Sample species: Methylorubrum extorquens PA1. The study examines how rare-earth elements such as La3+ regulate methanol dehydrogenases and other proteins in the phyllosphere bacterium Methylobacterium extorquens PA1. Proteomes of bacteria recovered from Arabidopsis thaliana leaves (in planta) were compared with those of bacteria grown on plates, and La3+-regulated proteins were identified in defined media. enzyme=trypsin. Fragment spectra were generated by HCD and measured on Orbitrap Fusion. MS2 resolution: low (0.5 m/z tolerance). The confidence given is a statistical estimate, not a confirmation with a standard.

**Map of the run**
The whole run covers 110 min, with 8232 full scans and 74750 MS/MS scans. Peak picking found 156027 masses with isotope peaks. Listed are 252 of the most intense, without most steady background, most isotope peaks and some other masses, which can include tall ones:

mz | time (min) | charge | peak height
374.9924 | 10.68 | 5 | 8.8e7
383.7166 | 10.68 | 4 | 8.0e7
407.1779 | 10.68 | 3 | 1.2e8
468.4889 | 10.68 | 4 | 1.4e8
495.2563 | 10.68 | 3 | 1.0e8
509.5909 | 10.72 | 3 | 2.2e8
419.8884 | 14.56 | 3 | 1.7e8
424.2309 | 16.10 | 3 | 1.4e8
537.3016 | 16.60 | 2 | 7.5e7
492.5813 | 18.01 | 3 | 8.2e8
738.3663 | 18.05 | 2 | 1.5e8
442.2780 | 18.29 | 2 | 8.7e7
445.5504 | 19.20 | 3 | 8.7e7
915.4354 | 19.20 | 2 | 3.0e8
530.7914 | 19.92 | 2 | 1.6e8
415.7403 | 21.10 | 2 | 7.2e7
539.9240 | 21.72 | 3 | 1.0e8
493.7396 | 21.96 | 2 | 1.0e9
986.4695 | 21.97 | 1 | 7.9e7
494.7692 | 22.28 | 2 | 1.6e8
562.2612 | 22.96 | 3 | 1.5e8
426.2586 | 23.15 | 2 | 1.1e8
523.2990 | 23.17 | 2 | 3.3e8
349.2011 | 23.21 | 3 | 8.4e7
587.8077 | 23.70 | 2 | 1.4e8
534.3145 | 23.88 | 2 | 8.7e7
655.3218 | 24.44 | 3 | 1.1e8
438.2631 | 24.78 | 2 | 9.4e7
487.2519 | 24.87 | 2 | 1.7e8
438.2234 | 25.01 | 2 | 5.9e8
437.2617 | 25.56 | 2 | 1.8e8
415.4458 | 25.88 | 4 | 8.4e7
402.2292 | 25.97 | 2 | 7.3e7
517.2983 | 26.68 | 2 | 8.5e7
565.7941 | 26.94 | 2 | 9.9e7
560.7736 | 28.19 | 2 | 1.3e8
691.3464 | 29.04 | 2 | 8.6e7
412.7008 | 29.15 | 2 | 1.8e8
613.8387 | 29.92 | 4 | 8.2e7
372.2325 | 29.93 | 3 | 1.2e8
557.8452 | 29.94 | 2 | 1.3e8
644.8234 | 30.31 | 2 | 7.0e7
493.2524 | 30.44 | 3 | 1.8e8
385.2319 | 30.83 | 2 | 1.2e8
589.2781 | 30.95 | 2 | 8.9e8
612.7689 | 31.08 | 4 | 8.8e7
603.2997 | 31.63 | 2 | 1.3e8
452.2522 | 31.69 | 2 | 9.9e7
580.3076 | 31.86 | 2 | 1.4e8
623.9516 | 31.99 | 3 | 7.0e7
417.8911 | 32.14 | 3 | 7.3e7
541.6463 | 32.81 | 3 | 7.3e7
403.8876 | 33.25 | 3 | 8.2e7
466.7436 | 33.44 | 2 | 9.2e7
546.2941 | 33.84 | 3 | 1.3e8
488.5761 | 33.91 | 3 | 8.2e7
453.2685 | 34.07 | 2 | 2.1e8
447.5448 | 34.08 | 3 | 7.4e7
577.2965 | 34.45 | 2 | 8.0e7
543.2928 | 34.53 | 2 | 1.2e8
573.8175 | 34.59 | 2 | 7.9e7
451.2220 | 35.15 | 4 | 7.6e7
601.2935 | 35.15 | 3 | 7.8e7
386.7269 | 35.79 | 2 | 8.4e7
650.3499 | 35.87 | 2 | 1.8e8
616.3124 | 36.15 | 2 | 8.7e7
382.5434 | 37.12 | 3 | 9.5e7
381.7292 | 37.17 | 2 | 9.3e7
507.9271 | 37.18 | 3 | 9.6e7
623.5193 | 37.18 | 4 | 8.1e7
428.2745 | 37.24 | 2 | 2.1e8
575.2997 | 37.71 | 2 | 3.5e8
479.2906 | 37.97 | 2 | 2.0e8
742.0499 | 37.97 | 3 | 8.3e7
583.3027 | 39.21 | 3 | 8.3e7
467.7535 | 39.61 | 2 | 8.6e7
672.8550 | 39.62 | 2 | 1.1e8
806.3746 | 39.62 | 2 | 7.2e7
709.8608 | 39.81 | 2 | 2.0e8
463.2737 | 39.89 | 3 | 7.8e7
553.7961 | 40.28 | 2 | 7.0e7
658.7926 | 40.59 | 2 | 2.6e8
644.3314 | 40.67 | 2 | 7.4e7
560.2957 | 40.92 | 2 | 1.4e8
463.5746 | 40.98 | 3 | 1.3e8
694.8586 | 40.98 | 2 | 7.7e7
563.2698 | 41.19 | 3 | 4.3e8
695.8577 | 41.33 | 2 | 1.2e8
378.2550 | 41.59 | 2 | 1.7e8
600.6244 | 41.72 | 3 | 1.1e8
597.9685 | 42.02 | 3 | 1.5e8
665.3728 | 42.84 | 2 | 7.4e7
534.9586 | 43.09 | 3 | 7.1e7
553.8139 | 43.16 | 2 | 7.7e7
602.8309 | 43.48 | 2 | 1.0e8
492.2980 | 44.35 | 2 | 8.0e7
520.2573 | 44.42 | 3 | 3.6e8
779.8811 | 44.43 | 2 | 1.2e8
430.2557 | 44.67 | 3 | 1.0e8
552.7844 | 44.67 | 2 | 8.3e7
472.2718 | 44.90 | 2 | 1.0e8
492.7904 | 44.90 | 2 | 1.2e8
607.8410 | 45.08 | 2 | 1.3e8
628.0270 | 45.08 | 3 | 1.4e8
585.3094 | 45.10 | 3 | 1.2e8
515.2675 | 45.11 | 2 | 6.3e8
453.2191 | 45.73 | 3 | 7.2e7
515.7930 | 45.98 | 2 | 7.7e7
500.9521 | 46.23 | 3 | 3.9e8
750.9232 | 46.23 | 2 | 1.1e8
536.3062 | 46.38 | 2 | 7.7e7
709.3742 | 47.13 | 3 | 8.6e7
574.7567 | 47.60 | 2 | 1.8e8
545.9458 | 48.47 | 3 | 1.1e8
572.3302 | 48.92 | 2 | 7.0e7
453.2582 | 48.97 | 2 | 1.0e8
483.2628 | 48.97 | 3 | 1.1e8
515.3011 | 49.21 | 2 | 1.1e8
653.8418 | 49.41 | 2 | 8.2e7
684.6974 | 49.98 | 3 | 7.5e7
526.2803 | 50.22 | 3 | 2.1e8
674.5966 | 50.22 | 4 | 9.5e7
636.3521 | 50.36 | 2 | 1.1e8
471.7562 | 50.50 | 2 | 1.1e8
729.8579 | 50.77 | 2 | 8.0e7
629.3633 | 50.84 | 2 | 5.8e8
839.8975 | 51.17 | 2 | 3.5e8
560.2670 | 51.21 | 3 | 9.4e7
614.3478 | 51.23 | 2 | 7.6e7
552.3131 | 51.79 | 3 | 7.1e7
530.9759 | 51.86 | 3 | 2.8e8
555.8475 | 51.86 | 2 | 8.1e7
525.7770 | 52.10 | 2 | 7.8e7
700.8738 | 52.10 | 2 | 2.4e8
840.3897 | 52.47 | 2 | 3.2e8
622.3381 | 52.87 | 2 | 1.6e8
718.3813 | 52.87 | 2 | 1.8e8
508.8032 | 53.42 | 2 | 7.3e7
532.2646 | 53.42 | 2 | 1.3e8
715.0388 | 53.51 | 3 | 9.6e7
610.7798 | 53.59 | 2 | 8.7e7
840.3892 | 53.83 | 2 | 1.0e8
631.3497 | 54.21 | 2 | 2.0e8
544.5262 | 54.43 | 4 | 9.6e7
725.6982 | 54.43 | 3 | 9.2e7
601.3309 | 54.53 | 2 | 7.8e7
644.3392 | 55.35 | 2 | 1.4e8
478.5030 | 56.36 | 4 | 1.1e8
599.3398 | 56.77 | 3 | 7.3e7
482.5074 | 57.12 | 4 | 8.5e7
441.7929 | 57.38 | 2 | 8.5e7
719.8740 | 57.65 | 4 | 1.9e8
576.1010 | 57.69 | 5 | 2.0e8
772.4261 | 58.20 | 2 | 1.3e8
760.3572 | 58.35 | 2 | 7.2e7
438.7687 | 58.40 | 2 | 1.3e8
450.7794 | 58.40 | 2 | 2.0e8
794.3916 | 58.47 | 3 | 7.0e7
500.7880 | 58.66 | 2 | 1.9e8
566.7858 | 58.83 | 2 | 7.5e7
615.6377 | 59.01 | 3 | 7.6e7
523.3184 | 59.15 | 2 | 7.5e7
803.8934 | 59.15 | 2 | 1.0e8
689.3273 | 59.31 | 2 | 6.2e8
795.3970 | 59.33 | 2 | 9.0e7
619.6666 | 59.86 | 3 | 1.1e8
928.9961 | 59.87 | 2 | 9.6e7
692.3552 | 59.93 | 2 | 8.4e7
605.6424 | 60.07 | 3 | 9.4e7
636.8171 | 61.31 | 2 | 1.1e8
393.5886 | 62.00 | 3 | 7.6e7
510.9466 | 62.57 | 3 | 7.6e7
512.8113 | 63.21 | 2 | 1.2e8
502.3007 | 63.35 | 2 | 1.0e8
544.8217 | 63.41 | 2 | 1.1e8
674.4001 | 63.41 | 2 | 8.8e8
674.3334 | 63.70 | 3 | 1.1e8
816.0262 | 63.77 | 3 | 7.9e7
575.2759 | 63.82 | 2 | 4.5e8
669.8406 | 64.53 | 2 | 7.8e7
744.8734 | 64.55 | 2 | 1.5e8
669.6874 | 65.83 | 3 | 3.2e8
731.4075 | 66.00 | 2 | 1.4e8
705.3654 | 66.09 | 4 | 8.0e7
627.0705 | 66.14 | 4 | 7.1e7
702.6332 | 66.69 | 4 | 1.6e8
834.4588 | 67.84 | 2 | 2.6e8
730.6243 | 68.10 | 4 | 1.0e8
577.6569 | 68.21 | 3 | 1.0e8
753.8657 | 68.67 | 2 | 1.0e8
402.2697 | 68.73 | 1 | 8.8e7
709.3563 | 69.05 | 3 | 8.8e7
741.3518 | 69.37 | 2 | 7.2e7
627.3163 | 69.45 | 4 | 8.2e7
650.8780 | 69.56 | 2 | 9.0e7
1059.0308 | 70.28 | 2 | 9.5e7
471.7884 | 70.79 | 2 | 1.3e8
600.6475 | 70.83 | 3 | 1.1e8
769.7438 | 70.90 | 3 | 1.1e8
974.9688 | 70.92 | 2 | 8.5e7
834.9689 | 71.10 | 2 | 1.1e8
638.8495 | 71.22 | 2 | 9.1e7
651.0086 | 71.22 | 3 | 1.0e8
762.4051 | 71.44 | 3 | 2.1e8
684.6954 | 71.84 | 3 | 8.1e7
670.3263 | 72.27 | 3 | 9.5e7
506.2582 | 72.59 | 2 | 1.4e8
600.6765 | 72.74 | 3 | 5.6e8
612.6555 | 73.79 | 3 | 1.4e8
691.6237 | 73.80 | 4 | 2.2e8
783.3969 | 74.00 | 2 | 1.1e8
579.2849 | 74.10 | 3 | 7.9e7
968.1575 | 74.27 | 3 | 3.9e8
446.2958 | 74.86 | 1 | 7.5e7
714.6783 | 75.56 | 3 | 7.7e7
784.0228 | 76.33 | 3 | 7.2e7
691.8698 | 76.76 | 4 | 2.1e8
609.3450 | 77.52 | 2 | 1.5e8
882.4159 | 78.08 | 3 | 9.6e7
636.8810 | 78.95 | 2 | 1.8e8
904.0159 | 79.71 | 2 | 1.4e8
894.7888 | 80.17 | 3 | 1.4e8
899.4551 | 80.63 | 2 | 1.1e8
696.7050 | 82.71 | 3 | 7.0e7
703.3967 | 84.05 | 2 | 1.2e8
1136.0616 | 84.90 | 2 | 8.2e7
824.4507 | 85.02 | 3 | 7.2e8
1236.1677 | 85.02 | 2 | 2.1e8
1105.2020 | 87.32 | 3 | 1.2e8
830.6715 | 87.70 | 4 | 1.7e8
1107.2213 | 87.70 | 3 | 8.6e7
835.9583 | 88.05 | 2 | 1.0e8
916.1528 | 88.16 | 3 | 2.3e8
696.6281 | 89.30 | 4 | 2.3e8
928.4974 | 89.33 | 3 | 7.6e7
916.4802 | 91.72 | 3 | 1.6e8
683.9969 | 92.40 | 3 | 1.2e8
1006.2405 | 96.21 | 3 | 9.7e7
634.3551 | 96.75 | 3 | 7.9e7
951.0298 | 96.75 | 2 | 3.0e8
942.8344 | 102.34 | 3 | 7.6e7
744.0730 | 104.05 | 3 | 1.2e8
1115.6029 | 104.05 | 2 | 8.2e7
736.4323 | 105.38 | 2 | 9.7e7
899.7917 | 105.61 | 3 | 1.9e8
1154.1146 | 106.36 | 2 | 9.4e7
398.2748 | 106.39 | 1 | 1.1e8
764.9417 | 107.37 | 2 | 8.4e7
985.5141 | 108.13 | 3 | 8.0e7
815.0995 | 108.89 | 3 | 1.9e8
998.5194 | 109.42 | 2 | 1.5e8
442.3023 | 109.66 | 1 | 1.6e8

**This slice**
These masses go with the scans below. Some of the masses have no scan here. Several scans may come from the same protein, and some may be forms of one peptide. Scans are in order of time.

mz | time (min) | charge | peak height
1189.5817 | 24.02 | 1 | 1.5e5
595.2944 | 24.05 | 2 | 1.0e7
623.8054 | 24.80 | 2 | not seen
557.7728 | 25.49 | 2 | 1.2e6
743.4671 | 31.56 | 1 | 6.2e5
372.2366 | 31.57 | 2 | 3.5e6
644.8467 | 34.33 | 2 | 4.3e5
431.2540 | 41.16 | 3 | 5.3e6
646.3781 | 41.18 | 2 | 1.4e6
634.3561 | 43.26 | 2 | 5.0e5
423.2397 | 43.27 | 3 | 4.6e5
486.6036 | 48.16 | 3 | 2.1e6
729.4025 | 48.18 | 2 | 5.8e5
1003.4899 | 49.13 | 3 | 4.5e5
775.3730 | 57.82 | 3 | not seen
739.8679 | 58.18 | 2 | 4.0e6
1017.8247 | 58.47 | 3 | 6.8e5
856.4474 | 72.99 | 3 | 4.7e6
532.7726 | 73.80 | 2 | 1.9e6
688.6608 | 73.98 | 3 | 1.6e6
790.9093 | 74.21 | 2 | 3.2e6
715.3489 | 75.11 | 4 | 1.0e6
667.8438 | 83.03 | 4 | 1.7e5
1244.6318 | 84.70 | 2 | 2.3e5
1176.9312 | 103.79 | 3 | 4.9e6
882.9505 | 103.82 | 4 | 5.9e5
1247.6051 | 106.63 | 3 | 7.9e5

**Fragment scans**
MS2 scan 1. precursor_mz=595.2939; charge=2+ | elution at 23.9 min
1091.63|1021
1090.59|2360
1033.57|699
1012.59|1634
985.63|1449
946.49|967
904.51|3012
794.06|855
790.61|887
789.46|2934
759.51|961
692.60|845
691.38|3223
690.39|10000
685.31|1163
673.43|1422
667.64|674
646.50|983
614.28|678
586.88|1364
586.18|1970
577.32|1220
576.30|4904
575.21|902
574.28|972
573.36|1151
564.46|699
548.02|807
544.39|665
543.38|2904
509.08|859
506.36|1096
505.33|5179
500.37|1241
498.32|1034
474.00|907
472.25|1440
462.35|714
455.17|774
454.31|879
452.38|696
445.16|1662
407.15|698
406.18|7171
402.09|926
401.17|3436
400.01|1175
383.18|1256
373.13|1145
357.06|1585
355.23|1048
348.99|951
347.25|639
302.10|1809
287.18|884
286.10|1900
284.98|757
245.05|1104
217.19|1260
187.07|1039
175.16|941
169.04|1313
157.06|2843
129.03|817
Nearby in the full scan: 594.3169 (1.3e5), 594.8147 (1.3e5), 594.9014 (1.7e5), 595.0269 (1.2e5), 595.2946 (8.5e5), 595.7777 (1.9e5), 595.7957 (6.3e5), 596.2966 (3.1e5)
Possible sequences:
- VGEDVNAVGSSR - high
Peak identities: 690.39 is y7; 406.18 is y4; 505.33 is y5; 576.30 is y6; 401.17 is b4; 691.38 is y7 M+1; 904.51 is y9; 789.46 is y8; 157.06 is b2; 1090.59 is y11; 286.10 is b3; 472.25 is a5; 383.18 is b4-H2O; 500.37 is b5; 577.32 is y6 M+1; 685.31 is b7; 373.13 is a4; 506.36 is y5 M+1; 1091.63 is y11 M+1; 175.16 is y1; 402.09 is b4 M+1; 790.61 is y8 M+1; 1033.57 is y10; 407.15 is y4 M+1; 614.28 is b6

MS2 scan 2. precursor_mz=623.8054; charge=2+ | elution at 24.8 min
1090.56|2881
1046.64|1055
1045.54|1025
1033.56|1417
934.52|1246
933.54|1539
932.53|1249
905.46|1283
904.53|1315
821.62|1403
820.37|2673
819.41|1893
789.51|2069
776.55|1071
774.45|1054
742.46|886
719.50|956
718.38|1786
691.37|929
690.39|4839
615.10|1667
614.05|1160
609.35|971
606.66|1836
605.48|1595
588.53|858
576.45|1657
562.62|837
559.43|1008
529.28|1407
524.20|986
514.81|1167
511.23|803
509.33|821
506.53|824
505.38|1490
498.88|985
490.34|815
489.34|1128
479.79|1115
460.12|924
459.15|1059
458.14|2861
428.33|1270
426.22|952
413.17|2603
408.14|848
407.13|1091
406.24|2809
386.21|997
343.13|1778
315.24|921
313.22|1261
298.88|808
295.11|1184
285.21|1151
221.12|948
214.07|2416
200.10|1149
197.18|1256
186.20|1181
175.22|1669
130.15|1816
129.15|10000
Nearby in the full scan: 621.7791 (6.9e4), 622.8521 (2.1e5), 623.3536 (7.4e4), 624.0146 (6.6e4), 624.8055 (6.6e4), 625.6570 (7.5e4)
Against scan 1, the neutral mass is about 57.02 Da heavier. Recurring here: scan 1's y4, y5, y6, y7, y8, y9, y10 and y11. Moved by the same mass: that scan's b2 to 214.07, b3 to 343.13, b4 to 458.14, b7 to 742.46.
Possible sequences:
- [Carbamidomethyl]-VGEDVNAVGSSR - fairly high
Peak identities: 129.15 is a1; 690.39 is y7; 1090.56 is y11; 458.14 is b4; 406.24 is y4; 214.07 is b2; 789.51 is y8; 343.13 is b3; 175.22 is y1; 615.10 is precursor-H2O²⁺; 576.45 is y6; 505.38 is y5; 1033.56 is y10; 529.28 is a5; 904.53 is y9; 186.20 is a2; 407.13 is y4 M+1; 459.15 is b4 M+1; 691.37 is y7 M+1; 315.24 is a3; 742.46 is b7

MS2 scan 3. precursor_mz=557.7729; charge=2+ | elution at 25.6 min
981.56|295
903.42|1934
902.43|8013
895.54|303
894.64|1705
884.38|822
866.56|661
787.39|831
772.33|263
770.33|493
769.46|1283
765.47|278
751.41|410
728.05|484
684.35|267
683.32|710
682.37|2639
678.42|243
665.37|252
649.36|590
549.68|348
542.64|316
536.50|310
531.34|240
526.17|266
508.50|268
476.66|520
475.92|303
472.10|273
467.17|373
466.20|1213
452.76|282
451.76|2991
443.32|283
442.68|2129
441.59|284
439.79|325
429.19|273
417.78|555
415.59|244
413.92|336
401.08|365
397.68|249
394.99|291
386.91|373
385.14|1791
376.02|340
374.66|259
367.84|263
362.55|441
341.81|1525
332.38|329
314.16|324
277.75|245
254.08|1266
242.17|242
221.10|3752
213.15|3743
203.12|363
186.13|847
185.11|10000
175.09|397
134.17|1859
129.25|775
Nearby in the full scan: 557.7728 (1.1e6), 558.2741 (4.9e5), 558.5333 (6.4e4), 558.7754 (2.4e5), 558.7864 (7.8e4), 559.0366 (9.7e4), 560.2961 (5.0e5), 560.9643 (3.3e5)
Possible sequences:
- VLPRPDSESD - high
Peak identities: 185.11 is a2; 902.43 is y8; 221.10 is y2; 213.15 is b2; 451.76 is y8²⁺; 442.68 is y8-H2O²⁺; 903.42 is y8 M+1; 134.17 is y1; 894.64 is b8; 466.20 is b4; 787.39 is y7-H2O; 884.38 is y8-H2O; 649.36 is y6; 467.17 is b4 M+1; 203.12 is y2-H2O; 895.54 is b8 M+1; 981.56 is b9; 765.47 is b7; 678.42 is b6

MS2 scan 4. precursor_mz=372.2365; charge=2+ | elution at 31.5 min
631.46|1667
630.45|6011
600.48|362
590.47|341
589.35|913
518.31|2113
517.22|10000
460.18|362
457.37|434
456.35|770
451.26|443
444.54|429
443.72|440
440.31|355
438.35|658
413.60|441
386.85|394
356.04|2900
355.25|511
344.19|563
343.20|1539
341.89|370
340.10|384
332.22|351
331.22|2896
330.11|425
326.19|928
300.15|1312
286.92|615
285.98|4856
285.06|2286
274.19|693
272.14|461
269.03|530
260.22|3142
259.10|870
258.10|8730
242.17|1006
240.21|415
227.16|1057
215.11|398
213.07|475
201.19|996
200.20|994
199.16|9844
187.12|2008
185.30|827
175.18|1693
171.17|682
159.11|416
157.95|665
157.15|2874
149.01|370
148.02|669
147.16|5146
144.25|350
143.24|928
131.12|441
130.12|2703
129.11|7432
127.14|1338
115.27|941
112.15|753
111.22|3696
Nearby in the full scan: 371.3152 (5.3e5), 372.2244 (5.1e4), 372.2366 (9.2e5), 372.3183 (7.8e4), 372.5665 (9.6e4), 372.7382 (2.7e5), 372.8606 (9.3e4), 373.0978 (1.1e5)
Possible sequences:
- ILGEAIK - fairly high
Peak identities: 517.22 is y5; 199.16 is a2; 129.11 is y1-H2O; 630.45 is y6; 147.16 is y1; 260.22 is y2; 331.22 is y3; 518.31 is y5 M+1; 631.46 is y6 M+1; 227.16 is b2; 242.17 is y2-H2O

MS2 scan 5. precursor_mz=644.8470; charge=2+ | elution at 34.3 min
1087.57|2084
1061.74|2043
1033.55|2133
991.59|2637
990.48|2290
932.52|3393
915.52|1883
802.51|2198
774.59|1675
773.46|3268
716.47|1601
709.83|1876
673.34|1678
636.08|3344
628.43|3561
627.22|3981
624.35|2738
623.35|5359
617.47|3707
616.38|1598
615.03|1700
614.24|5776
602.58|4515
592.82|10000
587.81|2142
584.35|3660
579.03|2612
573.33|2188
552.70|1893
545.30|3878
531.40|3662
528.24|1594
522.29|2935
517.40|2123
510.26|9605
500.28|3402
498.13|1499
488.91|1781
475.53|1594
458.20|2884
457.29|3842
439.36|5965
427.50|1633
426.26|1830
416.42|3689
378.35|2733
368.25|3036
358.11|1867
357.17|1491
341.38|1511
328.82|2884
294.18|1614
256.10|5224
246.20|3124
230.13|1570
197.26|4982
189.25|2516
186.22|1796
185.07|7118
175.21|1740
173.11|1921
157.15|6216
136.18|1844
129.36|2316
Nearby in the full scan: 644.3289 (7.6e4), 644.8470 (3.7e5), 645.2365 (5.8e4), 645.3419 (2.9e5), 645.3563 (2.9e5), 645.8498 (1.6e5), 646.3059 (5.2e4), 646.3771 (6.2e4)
Possible sequences:
- ALATSEK[Carbamyl]EGLAR - medium
Peak identities: 185.07 is b2; 157.15 is a2; 256.10 is b3; 545.30 is y5; 416.42 is y4; 932.52 is y8; 636.08 is precursor-H2O²⁺; 246.20 is y2; 522.29 is b10²⁺; 573.33 is b6; 1033.55 is y9; 517.40 is y9²⁺; 1087.57 is y10-NH3; 915.52 is y8-NH3; 426.26 is b5-H2O; 175.21 is y1; 716.47 is y6; 357.17 is b4

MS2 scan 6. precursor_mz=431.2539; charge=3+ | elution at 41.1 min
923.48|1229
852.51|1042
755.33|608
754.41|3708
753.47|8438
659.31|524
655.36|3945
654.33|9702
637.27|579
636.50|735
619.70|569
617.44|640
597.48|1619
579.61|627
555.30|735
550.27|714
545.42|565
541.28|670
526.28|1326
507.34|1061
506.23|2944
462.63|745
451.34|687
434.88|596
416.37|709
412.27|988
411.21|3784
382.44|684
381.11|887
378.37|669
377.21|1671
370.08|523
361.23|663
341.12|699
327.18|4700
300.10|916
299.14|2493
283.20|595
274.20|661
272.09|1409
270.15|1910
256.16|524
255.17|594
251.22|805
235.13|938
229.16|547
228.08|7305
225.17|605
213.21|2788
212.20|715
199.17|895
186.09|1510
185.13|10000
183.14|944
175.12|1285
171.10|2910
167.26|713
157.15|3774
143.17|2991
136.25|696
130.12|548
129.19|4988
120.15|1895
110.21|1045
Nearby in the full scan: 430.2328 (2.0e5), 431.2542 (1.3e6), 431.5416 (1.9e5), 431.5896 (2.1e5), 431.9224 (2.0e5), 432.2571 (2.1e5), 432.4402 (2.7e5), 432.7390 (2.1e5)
Possible sequences:
- VIGVAVVGADHVR - high
Peak identities: 185.13 is a2; 654.33 is y6; 753.47 is y7; 655.36 is y6 M+1; 411.21 is y3; 157.15 is y1-H2O; 754.41 is y7 M+1; 213.21 is b2; 299.14 is y5²⁺; 270.15 is b3; 377.21 is y7²⁺; 526.28 is y4; 175.12 is y1; 923.48 is y9; 110.21 is imm. H; 852.51 is y8; 412.27 is y3 M+1; 550.27 is b12-H2O²⁺; 274.20 is y2

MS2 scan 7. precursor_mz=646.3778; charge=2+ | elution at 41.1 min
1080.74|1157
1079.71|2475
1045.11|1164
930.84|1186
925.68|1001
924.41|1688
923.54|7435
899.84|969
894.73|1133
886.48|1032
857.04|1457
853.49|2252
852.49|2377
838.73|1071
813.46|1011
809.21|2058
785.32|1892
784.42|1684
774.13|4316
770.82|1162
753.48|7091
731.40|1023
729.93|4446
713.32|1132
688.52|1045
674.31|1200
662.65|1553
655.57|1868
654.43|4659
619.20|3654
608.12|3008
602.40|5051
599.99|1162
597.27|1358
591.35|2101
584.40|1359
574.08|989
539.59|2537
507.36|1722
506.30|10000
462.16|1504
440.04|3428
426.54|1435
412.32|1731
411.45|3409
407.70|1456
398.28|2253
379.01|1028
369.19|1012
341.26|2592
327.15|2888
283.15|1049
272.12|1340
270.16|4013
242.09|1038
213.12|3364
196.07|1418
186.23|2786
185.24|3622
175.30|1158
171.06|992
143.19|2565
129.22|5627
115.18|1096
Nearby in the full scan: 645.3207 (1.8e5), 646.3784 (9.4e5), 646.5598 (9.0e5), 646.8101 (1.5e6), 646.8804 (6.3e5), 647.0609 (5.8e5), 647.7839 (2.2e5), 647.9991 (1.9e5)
Same neutral mass as scan 6, in a different charge state and at about the same time. Shared peaks include that scan's b2, b3, y1, y3, y6, y7, y8 and y9.
Possible sequences:
- VIGVAVVGADHVR - high
Peak identities: 923.54 is y9; 753.48 is y7; 654.43 is y6; 270.16 is b3; 185.24 is a2; 440.04 is b5; 411.45 is y3; 213.12 is b2; 341.26 is a4; 539.59 is b6; 1079.71 is y11; 852.49 is y8; 655.57 is y6 M+1; 924.41 is y9 M+1; 597.27 is y5; 175.30 is y1; 1080.74 is y11 M+1; 242.09 is a3; 369.19 is b4

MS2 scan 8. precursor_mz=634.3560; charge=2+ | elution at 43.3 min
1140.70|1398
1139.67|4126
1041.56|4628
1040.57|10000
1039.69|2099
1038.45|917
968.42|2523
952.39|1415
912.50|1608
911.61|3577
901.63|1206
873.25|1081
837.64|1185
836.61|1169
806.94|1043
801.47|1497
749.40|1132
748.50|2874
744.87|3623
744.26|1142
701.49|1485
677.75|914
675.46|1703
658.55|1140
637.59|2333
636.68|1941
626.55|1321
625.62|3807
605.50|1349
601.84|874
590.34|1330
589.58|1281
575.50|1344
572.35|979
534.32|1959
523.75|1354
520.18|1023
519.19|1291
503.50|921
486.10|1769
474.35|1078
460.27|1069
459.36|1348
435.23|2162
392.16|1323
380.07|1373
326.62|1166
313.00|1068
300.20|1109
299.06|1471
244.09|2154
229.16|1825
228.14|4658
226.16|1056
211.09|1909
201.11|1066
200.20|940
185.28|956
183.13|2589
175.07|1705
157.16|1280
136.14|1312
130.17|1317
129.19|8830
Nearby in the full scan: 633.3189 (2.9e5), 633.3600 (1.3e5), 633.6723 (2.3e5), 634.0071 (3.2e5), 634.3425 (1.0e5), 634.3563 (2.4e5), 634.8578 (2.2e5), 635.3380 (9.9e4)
Possible sequences:
- KVEYLTVPYR - high
Peak identities: 1040.57 is y8; 228.14 is b2; 1041.56 is y8 M+1; 1139.67 is y9; 625.62 is precursor-H2O²⁺; 911.61 is y7; 748.50 is y6; 435.23 is y3; 534.32 is y4; 211.09 is b2-NH3; 175.07 is y1; 1140.70 is y9 M+1; 136.14 is imm. Y; 157.16 is y1-H2O; 749.40 is y6 M+1; 200.20 is a2

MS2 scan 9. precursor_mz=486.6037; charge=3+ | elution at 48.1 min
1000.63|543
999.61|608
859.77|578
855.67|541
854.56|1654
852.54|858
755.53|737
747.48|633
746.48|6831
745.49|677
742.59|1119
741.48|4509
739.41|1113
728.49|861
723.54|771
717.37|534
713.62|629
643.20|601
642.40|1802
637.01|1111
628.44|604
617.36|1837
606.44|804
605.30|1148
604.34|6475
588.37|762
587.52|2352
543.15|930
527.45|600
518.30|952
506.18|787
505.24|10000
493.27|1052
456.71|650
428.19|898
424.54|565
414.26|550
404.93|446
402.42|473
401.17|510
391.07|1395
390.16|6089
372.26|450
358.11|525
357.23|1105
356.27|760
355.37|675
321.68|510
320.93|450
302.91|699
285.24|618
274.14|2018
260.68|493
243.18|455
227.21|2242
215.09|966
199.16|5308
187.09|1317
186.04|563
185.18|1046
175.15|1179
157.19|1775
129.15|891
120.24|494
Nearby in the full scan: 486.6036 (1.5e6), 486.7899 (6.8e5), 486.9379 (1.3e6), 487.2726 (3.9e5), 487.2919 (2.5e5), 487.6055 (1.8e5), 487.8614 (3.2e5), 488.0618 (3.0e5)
Possible sequences:
- VGKIEDVLVDGTGR - high
Peak identities: 505.24 is y5; 604.34 is y6; 390.16 is y4; 741.48 is b7; 587.52 is y11²⁺; 642.40 is b6 or b13²⁺; 157.19 is b2 or y1-H2O; 854.56 is b8; 391.07 is y4 M+1; 175.15 is y1; 605.30 is y6 M+1; 742.59 is b7 M+1; 215.09 is y2-NH3; 428.19 is b8²⁺; 129.15 is a2; 506.18 is y5 M+1; 723.54 is b7-H2O; 285.24 is b3; 527.45 is b5; 855.67 is b8 M+1; 717.37 is y7; 321.68 is b6²⁺; 372.26 is y4-H2O

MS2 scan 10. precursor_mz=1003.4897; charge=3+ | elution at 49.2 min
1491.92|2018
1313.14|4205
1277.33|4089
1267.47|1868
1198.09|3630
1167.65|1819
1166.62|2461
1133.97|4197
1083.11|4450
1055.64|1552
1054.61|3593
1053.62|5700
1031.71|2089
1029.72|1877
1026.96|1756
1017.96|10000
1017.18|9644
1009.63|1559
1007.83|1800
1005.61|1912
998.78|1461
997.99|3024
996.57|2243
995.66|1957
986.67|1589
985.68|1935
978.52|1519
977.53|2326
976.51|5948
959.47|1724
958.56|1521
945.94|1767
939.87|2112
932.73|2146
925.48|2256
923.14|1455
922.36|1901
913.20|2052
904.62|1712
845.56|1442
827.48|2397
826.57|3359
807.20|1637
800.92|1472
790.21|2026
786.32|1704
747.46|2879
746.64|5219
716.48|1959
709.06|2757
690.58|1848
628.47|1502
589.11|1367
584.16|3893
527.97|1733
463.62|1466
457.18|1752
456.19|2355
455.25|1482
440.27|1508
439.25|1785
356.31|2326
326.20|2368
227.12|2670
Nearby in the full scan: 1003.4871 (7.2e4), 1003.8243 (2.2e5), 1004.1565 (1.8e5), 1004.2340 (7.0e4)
Possible sequences:
- AADKASAETMPGSNVSPEVLGAVQNQHSGR - fairly high
Peak identities: 1017.18 is y20²⁺; 976.51 is b10; 1053.62 is y10; 746.64 is y14²⁺; 1277.33 is b26²⁺; 584.16 is y5 or y11²⁺; 1054.61 is y10 M+1; 826.57 is y7; 1166.62 is y11; 456.19 is y4; 977.53 is b10 M+1; 925.48 is y8; 996.57 is y9; 913.20 is b19-H2O²⁺; 790.21 is y15²⁺; 1491.92 is y14; 922.36 is b19²⁺; 1167.65 is y11 M+1; 439.25 is b5-H2O or y4-NH3; 959.47 is b10-NH3 or y19-H2O²⁺; 958.56 is b10-H2O; 845.56 is b9 or y25-H2O³⁺

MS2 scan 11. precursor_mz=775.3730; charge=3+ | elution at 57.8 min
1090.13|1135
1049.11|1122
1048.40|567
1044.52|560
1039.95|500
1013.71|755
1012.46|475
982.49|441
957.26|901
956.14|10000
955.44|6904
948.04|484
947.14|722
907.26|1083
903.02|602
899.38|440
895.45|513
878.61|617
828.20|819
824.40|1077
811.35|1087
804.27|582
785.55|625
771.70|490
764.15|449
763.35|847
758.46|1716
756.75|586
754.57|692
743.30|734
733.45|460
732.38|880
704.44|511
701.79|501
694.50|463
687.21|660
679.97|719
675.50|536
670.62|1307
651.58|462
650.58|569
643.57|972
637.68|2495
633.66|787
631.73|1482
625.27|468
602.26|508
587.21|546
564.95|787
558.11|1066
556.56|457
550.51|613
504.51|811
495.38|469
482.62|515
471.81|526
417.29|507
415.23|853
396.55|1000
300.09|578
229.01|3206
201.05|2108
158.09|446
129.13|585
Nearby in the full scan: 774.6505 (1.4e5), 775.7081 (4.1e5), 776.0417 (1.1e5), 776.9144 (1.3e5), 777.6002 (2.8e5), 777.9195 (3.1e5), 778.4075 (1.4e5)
Possible sequences:
- VEADPGTEWRPFGAPAPEGQGR - high
Peak identities: 955.44 is y18²⁺; 229.01 is b2; 637.68 is y18³⁺; 201.05 is a2; 670.62 is y13²⁺; 811.35 is y8; 907.26 is y17²⁺; 643.57 is y6; 415.23 is b4; 763.35 is y14²⁺; 828.20 is y15²⁺; 878.61 is y16²⁺; 300.09 is b3; 417.29 is y4; 625.27 is y6-H2O; 158.09 is y1-NH3

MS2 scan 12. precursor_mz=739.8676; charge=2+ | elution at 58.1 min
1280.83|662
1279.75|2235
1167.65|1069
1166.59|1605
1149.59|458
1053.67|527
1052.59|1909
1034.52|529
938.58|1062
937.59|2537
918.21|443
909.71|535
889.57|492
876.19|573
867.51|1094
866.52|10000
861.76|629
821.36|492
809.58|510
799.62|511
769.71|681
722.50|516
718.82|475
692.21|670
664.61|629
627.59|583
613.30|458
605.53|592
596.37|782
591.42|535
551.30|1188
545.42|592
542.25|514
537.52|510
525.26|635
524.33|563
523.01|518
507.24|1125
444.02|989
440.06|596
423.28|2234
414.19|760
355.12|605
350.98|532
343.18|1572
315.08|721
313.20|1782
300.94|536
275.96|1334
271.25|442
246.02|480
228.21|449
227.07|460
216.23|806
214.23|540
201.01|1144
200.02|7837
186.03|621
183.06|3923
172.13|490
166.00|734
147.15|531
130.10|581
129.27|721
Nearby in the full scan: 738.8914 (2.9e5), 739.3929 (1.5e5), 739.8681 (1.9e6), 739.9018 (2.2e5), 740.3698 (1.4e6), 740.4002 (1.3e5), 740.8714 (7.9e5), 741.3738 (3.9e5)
Possible sequences:
- AQLNDAPAFQFEK - high
Peak identities: 866.52 is y7; 200.02 is b2; 183.06 is b2-NH3; 937.59 is y8; 1279.75 is y11; 423.28 is y3; 1052.59 is y9; 313.20 is b3; 1166.59 is y10; 551.30 is y4; 867.51 is y7 M+1; 1167.65 is y10 M+1; 938.58 is y8 M+1; 596.37 is b6-NH3; 1280.83 is y11 M+1; 525.26 is b5-NH3; 524.33 is b5-H2O; 147.15 is y1; 1034.52 is y9-H2O; 1053.67 is y9 M+1; 542.25 is b5; 172.13 is a2; 613.30 is b6; 1149.59 is y10-NH3

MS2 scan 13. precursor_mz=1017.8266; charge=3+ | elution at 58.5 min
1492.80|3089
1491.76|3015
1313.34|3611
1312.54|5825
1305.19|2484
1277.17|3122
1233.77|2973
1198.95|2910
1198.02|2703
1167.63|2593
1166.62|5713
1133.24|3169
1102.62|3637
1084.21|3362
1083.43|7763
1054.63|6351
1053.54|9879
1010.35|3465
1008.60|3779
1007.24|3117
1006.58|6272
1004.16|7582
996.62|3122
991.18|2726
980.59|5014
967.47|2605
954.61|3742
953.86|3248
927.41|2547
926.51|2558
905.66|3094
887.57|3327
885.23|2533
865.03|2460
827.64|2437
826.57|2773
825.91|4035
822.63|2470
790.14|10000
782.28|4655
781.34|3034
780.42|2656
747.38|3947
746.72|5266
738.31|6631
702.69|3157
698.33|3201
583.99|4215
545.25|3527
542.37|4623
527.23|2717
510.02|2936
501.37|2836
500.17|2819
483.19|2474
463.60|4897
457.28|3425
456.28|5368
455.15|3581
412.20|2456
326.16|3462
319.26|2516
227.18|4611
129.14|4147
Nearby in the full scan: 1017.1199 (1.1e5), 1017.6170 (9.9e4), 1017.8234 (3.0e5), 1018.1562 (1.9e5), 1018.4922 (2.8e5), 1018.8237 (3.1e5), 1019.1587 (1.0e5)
Relative to scan 10, the neutral mass is about 43.01 Da heavier. Shared peaks include scan 10's y4, y7, y9, y10, y11, y14 and y15²⁺.
Possible sequences:
- AADK[Carbamyl]ASAETMPGSNVSPEVLGAVQNQHSGR - medium
- [Carbamyl]-AADKASAETMPGSNVSPEVLGAVQNQHSGR - very low
These differ only in where the modification sits.
Peak identities (first sequence): 790.14 is y15²⁺; 1053.54 is y10; 1054.63 is y10 M+1; 1312.54 is y26²⁺; 1166.62 is y11; 456.28 is y4; 583.99 is y11²⁺; 698.33 is y6; 1133.24 is y22²⁺; 996.62 is y9; 1492.80 is y14 M+1; 781.34 is b16²⁺; 1491.76 is y14; 501.37 is b10-H2O²⁺; 500.17 is b5; 826.57 is y7; 991.18 is b20-H2O²⁺; 527.23 is y10²⁺ or y15³⁺; 1198.02 is y23²⁺; 1167.63 is y11 M+1; 885.23 is b18-H2O²⁺ or b18-NH3²⁺; 319.26 is y3; 483.19 is b5-NH3; 822.63 is y24³⁺; 412.20 is b4-NH3

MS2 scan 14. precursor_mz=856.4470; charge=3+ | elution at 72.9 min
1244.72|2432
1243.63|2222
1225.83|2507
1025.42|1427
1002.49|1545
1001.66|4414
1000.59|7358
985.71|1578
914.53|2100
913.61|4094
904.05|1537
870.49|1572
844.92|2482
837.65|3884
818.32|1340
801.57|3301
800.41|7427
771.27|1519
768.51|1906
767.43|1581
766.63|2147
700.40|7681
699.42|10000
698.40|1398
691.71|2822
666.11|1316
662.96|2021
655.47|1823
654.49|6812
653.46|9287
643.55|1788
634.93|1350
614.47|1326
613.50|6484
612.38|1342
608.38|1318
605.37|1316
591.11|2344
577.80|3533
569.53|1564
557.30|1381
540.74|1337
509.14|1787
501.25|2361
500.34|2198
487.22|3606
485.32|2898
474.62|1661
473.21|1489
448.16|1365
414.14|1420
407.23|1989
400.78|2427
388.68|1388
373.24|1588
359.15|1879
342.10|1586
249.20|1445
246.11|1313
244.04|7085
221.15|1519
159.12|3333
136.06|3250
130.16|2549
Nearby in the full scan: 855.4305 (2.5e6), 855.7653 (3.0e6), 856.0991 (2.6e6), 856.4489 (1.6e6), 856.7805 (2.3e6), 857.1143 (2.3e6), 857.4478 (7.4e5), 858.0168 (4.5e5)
Possible sequences:
- NEEQLKQNLGAVGWSLTPDQIAR - high
Peak identities: 699.42 is y6; 800.41 is y7; 1000.59 is y9; 244.04 is b2; 613.50 is b11²⁺; 1001.66 is y9 M+1; 913.61 is y8 or y17²⁺; 487.22 is y4; 577.80 is b10²⁺; 159.12 is imm. W; 801.57 is y7 M+1; 691.71 is b13²⁺; 1225.83 is b11; 400.78 is y7²⁺; 501.25 is b4; 1243.63 is y11; 662.96 is b12²⁺ or y12-H2O²⁺; 359.15 is y3; 373.24 is b3; 870.49 is b7; 473.21 is a4; 246.11 is y2

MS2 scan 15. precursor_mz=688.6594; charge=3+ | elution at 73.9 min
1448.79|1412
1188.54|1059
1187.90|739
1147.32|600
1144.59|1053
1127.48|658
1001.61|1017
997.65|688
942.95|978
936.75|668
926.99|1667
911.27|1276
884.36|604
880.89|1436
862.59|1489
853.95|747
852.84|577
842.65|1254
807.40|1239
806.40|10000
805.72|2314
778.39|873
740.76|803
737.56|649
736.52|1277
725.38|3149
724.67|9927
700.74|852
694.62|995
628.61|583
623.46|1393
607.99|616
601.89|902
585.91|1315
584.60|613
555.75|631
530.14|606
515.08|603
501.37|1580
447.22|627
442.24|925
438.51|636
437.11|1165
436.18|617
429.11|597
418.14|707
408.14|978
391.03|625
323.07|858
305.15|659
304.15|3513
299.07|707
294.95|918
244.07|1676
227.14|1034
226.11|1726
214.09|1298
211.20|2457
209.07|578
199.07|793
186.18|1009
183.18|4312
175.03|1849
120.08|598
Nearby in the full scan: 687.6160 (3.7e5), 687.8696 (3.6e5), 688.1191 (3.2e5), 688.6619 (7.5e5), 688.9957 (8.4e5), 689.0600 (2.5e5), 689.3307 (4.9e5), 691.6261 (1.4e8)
Possible sequences:
- ENPIYPYWHQIGFDER - high
Peak identities: 724.67 is y11²⁺; 304.15 is y2; 805.72 is y12²⁺; 175.03 is y1; 226.11 is b2-H2O; 244.07 is b2; 501.37 is y8²⁺; 862.59 is y13²⁺; 880.89 is b14²⁺; 623.46 is y5; 736.52 is y6; 911.27 is y14²⁺; 437.11 is b4-NH3; 1001.61 is y8; 323.07 is b3-H2O; 740.76 is b12-H2O²⁺; 737.56 is y6 M+1; 436.18 is b4-H2O; 120.08 is imm. F

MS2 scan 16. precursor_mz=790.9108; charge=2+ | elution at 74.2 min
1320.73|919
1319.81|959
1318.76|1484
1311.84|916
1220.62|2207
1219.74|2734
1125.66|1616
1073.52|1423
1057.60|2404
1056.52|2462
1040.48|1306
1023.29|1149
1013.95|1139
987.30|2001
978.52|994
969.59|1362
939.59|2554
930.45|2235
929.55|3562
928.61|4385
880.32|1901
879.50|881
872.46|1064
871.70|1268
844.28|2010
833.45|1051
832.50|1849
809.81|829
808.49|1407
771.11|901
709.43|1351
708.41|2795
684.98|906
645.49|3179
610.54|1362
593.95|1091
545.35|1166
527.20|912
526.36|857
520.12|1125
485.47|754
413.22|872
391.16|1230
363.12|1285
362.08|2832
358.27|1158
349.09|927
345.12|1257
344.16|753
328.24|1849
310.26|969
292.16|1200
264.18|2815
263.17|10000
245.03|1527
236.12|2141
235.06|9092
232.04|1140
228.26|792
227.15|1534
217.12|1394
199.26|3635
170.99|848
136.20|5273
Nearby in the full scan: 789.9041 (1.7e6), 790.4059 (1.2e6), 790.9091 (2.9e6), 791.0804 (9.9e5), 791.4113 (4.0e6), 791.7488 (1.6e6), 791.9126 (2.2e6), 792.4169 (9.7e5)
Possible sequences:
- YVVYQGYYSLIGR - high
Peak identities: 263.17 is b2; 235.06 is a2; 928.61 is y8; 362.08 is b3; 708.41 is y6; 1219.74 is y10; 1056.52 is y9; 1220.62 is y10 M+1; 328.24 is y3-NH3; 245.03 is b2-H2O; 1318.76 is y11; 610.54 is y10²⁺; 709.43 is y6 M+1; 871.70 is y7; 345.12 is y3; 545.35 is y5; 232.04 is y2; 1319.81 is y11 M+1; 344.16 is b3-H2O

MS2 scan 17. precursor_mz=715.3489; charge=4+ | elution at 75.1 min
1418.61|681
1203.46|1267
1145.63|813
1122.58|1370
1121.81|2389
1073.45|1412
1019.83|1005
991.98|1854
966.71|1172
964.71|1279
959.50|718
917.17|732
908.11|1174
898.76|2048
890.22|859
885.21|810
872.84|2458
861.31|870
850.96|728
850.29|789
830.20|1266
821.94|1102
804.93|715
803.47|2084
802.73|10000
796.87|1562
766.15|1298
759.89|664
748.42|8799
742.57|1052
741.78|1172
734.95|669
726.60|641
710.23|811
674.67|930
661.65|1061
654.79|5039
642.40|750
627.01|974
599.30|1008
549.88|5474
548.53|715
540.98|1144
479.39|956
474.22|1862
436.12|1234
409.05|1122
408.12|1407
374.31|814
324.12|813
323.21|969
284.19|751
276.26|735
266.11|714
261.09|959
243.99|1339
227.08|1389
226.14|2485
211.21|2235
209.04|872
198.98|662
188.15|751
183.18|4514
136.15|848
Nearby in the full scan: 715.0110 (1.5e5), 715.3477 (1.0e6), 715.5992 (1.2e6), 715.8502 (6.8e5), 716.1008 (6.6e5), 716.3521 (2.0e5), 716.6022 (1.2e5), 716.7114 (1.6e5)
Against scan 15, the neutral mass is about 794.41 Da heavier. Shared peaks include that scan's b2. Moved by the same mass, divided by the ion's charge: that scan's y8²⁺ to 898.76 (y15²⁺ here), y11²⁺ to 1121.81 (y18²⁺ here).
Possible sequences:
- ENPIYPYWHQIGFDERNPKPTAW - high
Peak identities: 802.73 is y19³⁺; 748.42 is y18³⁺; 549.88 is y9²⁺; 226.14 is b2-H2O; 1121.81 is y18²⁺; 898.76 is y15²⁺; 474.22 is y4; 991.98 is y16²⁺; 1073.45 is y17²⁺; 243.99 is b2; 766.15 is y13²⁺; 1203.46 is y19²⁺; 830.20 is y14²⁺; 436.12 is b4-H2O; 661.65 is y16³⁺; 599.30 is b5-H2O or y15³⁺; 323.21 is b3-H2O; 136.15 is imm. Y; 276.26 is y2

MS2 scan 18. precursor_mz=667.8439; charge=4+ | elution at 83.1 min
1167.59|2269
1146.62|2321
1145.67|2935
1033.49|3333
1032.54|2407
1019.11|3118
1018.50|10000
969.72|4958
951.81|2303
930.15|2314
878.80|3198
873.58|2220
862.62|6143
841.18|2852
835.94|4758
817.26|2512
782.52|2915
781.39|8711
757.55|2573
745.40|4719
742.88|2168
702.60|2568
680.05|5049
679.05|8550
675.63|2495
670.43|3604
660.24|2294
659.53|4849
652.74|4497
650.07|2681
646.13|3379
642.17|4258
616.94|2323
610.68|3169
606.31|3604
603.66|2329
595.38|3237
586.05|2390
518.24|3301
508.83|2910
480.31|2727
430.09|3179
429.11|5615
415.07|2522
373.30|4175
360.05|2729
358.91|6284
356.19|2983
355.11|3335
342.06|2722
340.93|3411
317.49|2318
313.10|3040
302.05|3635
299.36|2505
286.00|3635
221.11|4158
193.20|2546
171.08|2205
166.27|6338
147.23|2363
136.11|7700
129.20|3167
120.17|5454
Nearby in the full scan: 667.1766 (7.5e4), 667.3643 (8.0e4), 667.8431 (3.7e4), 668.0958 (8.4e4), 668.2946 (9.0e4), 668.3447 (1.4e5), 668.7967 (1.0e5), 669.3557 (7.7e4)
Possible sequences:
- YGNLDAPTIYPDKGGFLTWLDRR - high
Peak identities: 1018.50 is y17²⁺; 781.39 is y13²⁺; 679.05 is y17³⁺; 136.11 is imm. Y; 166.27 is y2²⁺; 862.62 is y14²⁺; 120.17 is imm. F; 969.72 is y16²⁺; 835.94 is y22³⁺; 745.40 is y5; 373.30 is y5²⁺; 221.11 is b2; 1145.67 is y9-H2O; 480.31 is y7²⁺; 193.20 is a2; 603.66 is b11²⁺; 1146.62 is y9-H2O M+1; 1167.59 is y20²⁺

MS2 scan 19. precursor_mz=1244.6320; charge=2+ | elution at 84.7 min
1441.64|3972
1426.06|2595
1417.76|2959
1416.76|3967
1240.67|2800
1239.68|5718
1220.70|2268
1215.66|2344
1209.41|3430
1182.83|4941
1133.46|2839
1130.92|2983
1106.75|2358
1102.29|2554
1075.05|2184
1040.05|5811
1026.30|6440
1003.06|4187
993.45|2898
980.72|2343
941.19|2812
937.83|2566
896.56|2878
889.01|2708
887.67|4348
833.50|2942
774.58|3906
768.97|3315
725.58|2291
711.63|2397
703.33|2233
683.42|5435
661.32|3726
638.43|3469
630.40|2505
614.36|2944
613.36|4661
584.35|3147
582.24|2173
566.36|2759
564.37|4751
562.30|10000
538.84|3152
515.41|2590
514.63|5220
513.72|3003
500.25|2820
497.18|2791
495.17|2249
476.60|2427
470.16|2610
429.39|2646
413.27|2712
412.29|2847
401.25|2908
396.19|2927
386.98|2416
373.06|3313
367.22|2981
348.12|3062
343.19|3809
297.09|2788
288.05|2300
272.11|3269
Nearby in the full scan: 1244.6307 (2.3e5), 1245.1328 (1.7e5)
Possible sequences:
- AGLTATSVC[Carbamidomethyl]SVSDGPPTLLVC[Carbamidomethyl]LNR - fairly high
Peak identities: 562.30 is y4; 1239.68 is y11; 683.42 is b8-H2O; 1182.83 is y10; 887.67 is y7; 1441.64 is y13; 774.58 is y6; 343.19 is b4; 661.32 is y5; 1209.41 is y23²⁺; 584.35 is b7-H2O; 833.50 is a9; 396.19 is b5-H2O; 1240.67 is y11 M+1; 497.18 is b6-H2O

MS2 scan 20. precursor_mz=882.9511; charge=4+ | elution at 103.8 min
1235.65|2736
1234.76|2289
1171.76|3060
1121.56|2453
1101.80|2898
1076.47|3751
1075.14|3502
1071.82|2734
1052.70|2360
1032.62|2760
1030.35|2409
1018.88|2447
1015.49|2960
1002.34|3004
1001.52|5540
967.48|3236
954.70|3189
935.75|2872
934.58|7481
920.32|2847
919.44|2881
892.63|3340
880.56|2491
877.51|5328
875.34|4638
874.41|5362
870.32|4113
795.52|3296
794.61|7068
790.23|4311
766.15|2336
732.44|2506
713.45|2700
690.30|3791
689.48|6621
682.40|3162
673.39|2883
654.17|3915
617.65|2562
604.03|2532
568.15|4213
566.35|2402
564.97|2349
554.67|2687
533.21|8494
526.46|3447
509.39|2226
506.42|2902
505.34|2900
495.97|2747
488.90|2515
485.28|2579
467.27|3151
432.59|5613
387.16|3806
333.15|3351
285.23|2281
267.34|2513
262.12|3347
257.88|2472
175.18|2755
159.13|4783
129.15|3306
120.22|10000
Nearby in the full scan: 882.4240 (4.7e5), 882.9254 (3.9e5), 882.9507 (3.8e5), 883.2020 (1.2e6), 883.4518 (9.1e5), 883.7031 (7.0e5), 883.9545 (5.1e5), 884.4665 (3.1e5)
Possible sequences:
- SGLKVPVLSLGTATFGGTDAFFQNWGSTGVAEASR - fairly high
Peak identities: 120.22 is imm. F; 533.21 is y5; 934.58 is y10; 794.61 is b8; 689.48 is y7; 877.51 is y9; 159.13 is imm. W; 790.23 is y8; 690.30 is y7 M+1; 526.46 is b11²⁺; 333.15 is y3; 262.12 is y2; 795.52 is b8 M+1; 935.75 is y10 M+1; 175.18 is y1; 485.28 is b5; 267.34 is y5²⁺; 1234.76 is y12

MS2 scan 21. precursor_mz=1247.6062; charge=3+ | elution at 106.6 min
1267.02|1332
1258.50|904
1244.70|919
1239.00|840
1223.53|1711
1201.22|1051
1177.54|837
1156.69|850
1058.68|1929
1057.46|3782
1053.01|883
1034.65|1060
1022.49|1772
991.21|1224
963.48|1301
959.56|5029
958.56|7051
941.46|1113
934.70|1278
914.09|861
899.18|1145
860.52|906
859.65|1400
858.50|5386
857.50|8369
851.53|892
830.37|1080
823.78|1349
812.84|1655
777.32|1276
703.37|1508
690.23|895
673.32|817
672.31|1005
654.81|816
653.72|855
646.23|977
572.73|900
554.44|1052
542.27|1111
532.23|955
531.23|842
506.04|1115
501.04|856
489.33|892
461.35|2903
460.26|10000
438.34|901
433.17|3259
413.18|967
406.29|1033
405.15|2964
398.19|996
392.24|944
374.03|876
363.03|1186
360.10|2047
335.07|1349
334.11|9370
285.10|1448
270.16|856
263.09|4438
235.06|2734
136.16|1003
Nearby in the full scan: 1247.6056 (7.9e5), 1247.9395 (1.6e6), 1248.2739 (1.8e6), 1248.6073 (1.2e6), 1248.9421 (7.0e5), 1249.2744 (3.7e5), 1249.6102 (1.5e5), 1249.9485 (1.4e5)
Possible sequences:
- YVAVPFDQLAWNFEDVSLTGGTSSVVTPDNAPSEK - fairly high
Peak identities: 460.26 is y4; 334.11 is b3; 857.50 is y8; 958.56 is y9; 858.50 is y8 M+1; 959.56 is y9 M+1; 263.09 is b2; 1057.46 is y10; 433.17 is b4; 461.35 is y4 M+1; 235.06 is a2; 823.78 is y17²⁺; 363.03 is y3; 531.23 is y5

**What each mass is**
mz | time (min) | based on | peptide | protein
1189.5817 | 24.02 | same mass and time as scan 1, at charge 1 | VGEDVNAVGSSR | Aldo/keto reductase (A0A1S1P582)
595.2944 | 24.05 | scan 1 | VGEDVNAVGSSR | Aldo/keto reductase (A0A1S1P582)
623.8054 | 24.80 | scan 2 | [Carbamidomethyl]-VGEDVNAVGSSR | Aldo/keto reductase (A0A1S1P582)
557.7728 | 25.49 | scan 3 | VLPRPDSESD | rutF2
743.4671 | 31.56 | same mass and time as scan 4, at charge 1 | ILGEAIK | Aldo/keto reductase (A0A1S1P582)
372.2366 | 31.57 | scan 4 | ILGEAIK | Aldo/keto reductase (A0A1S1P582)
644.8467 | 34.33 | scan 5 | ALATSEK[Carbamyl]EGLAR (uncertain) | Aldo/keto reductase (A0A1S1P582), if the peptide is right
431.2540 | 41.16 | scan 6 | VIGVAVVGADHVR | Photosystem reaction center subunit H (A0A1S1P0L6)
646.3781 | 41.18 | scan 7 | VIGVAVVGADHVR | Photosystem reaction center subunit H (A0A1S1P0L6)
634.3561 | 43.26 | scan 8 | KVEYLTVPYR | PH domain-containing protein (A0A2N9ALC3)
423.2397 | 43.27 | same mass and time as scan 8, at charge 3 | KVEYLTVPYR | PH domain-containing protein (A0A2N9ALC3)
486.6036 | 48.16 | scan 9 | VGKIEDVLVDGTGR | Photosystem reaction center subunit H (A0A1S1P0L6)
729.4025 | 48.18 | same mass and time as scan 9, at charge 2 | VGKIEDVLVDGTGR | Photosystem reaction center subunit H (A0A1S1P0L6)
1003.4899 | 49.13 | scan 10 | AADKASAETMPGSNVSPEVLGAVQNQHSGR | Photosystem reaction center subunit H (A0A1S1P0L6)
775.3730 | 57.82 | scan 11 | VEADPGTEWRPFGAPAPEGQGR | a variant or close relative of Uncharacterized protein (A0A2N9ARG0)
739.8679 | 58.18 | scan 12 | AQLNDAPAFQFEK | Photosystem reaction center subunit H (A0A1S1P0L6)
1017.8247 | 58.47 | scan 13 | AADK[Carbamyl]ASAETMPGSNVSPEVLGAVQNQHSGR (uncertain) | Photosystem reaction center subunit H (A0A1S1P0L6), if the peptide is right
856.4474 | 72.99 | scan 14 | NEEQLKQNLGAVGWSLTPDQIAR | Aldo/keto reductase (A0A1S1P582)
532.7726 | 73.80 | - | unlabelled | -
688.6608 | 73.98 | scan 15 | ENPIYPYWHQIGFDER | Aldo/keto reductase (A0A1S1P582)
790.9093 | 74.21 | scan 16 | YVVYQGYYSLIGR | Aldo/keto reductase (A0A1S1P582)
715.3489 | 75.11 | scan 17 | ENPIYPYWHQIGFDERNPKPTAW | Aldo/keto reductase (A0A1S1P582)
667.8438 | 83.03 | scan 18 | YGNLDAPTIYPDKGGFLTWLDRR | Uncharacterized protein (A0A2N9ARG0)
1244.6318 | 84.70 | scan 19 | AGLTATSVC[Carbamidomethyl]SVSDGPPTLLVC[Carbamidomethyl]LNR | rutF2
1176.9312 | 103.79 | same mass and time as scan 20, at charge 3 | SGLKVPVLSLGTATFGGTDAFFQNWGSTGVAEASR | Aldo/keto reductase (A0A1S1P582)
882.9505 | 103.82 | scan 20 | SGLKVPVLSLGTATFGGTDAFFQNWGSTGVAEASR | Aldo/keto reductase (A0A1S1P582)
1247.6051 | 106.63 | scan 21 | YVAVPFDQLAWNFEDVSLTGGTSSVVTPDNAPSEK | Photosystem reaction center subunit H (A0A1S1P0L6)

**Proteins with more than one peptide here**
- Scans 1, 2, 4, 14, 15, 16, 17 and 20: 7 peptides of Aldo/keto reductase (BK022_13730, A0A1S1P582, Methylorubrum extorquens). These scans cover residues 9-43, 70-76, 92-103, 180-192, 293-315 and 322-344 of its 344 residues. Scan 5 may belong here too.
- Scans 3 and 19: 2 peptides of FMN reductase (NADH) RutF 2 (rutF2, A9W6X8, Methylorubrum extorquens). These scans cover residues 37-60 and 163-172 of its 172 residues.
- Scans 6, 7, 9, 10, 12 and 21: 5 peptides of Photosystem reaction center subunit H (BK022_23805, A0A1S1P0L6, Methylorubrum extorquens). These scans cover residues 55-81, 99-163 and 199-211 of its 214 residues. Scan 13 may belong here too.
- Scans 11 and 18: 2 peptides of Uncharacterized protein (TK0001_3365, A0A2N9ARG0, Methylorubrum extorquens) or of its close relatives.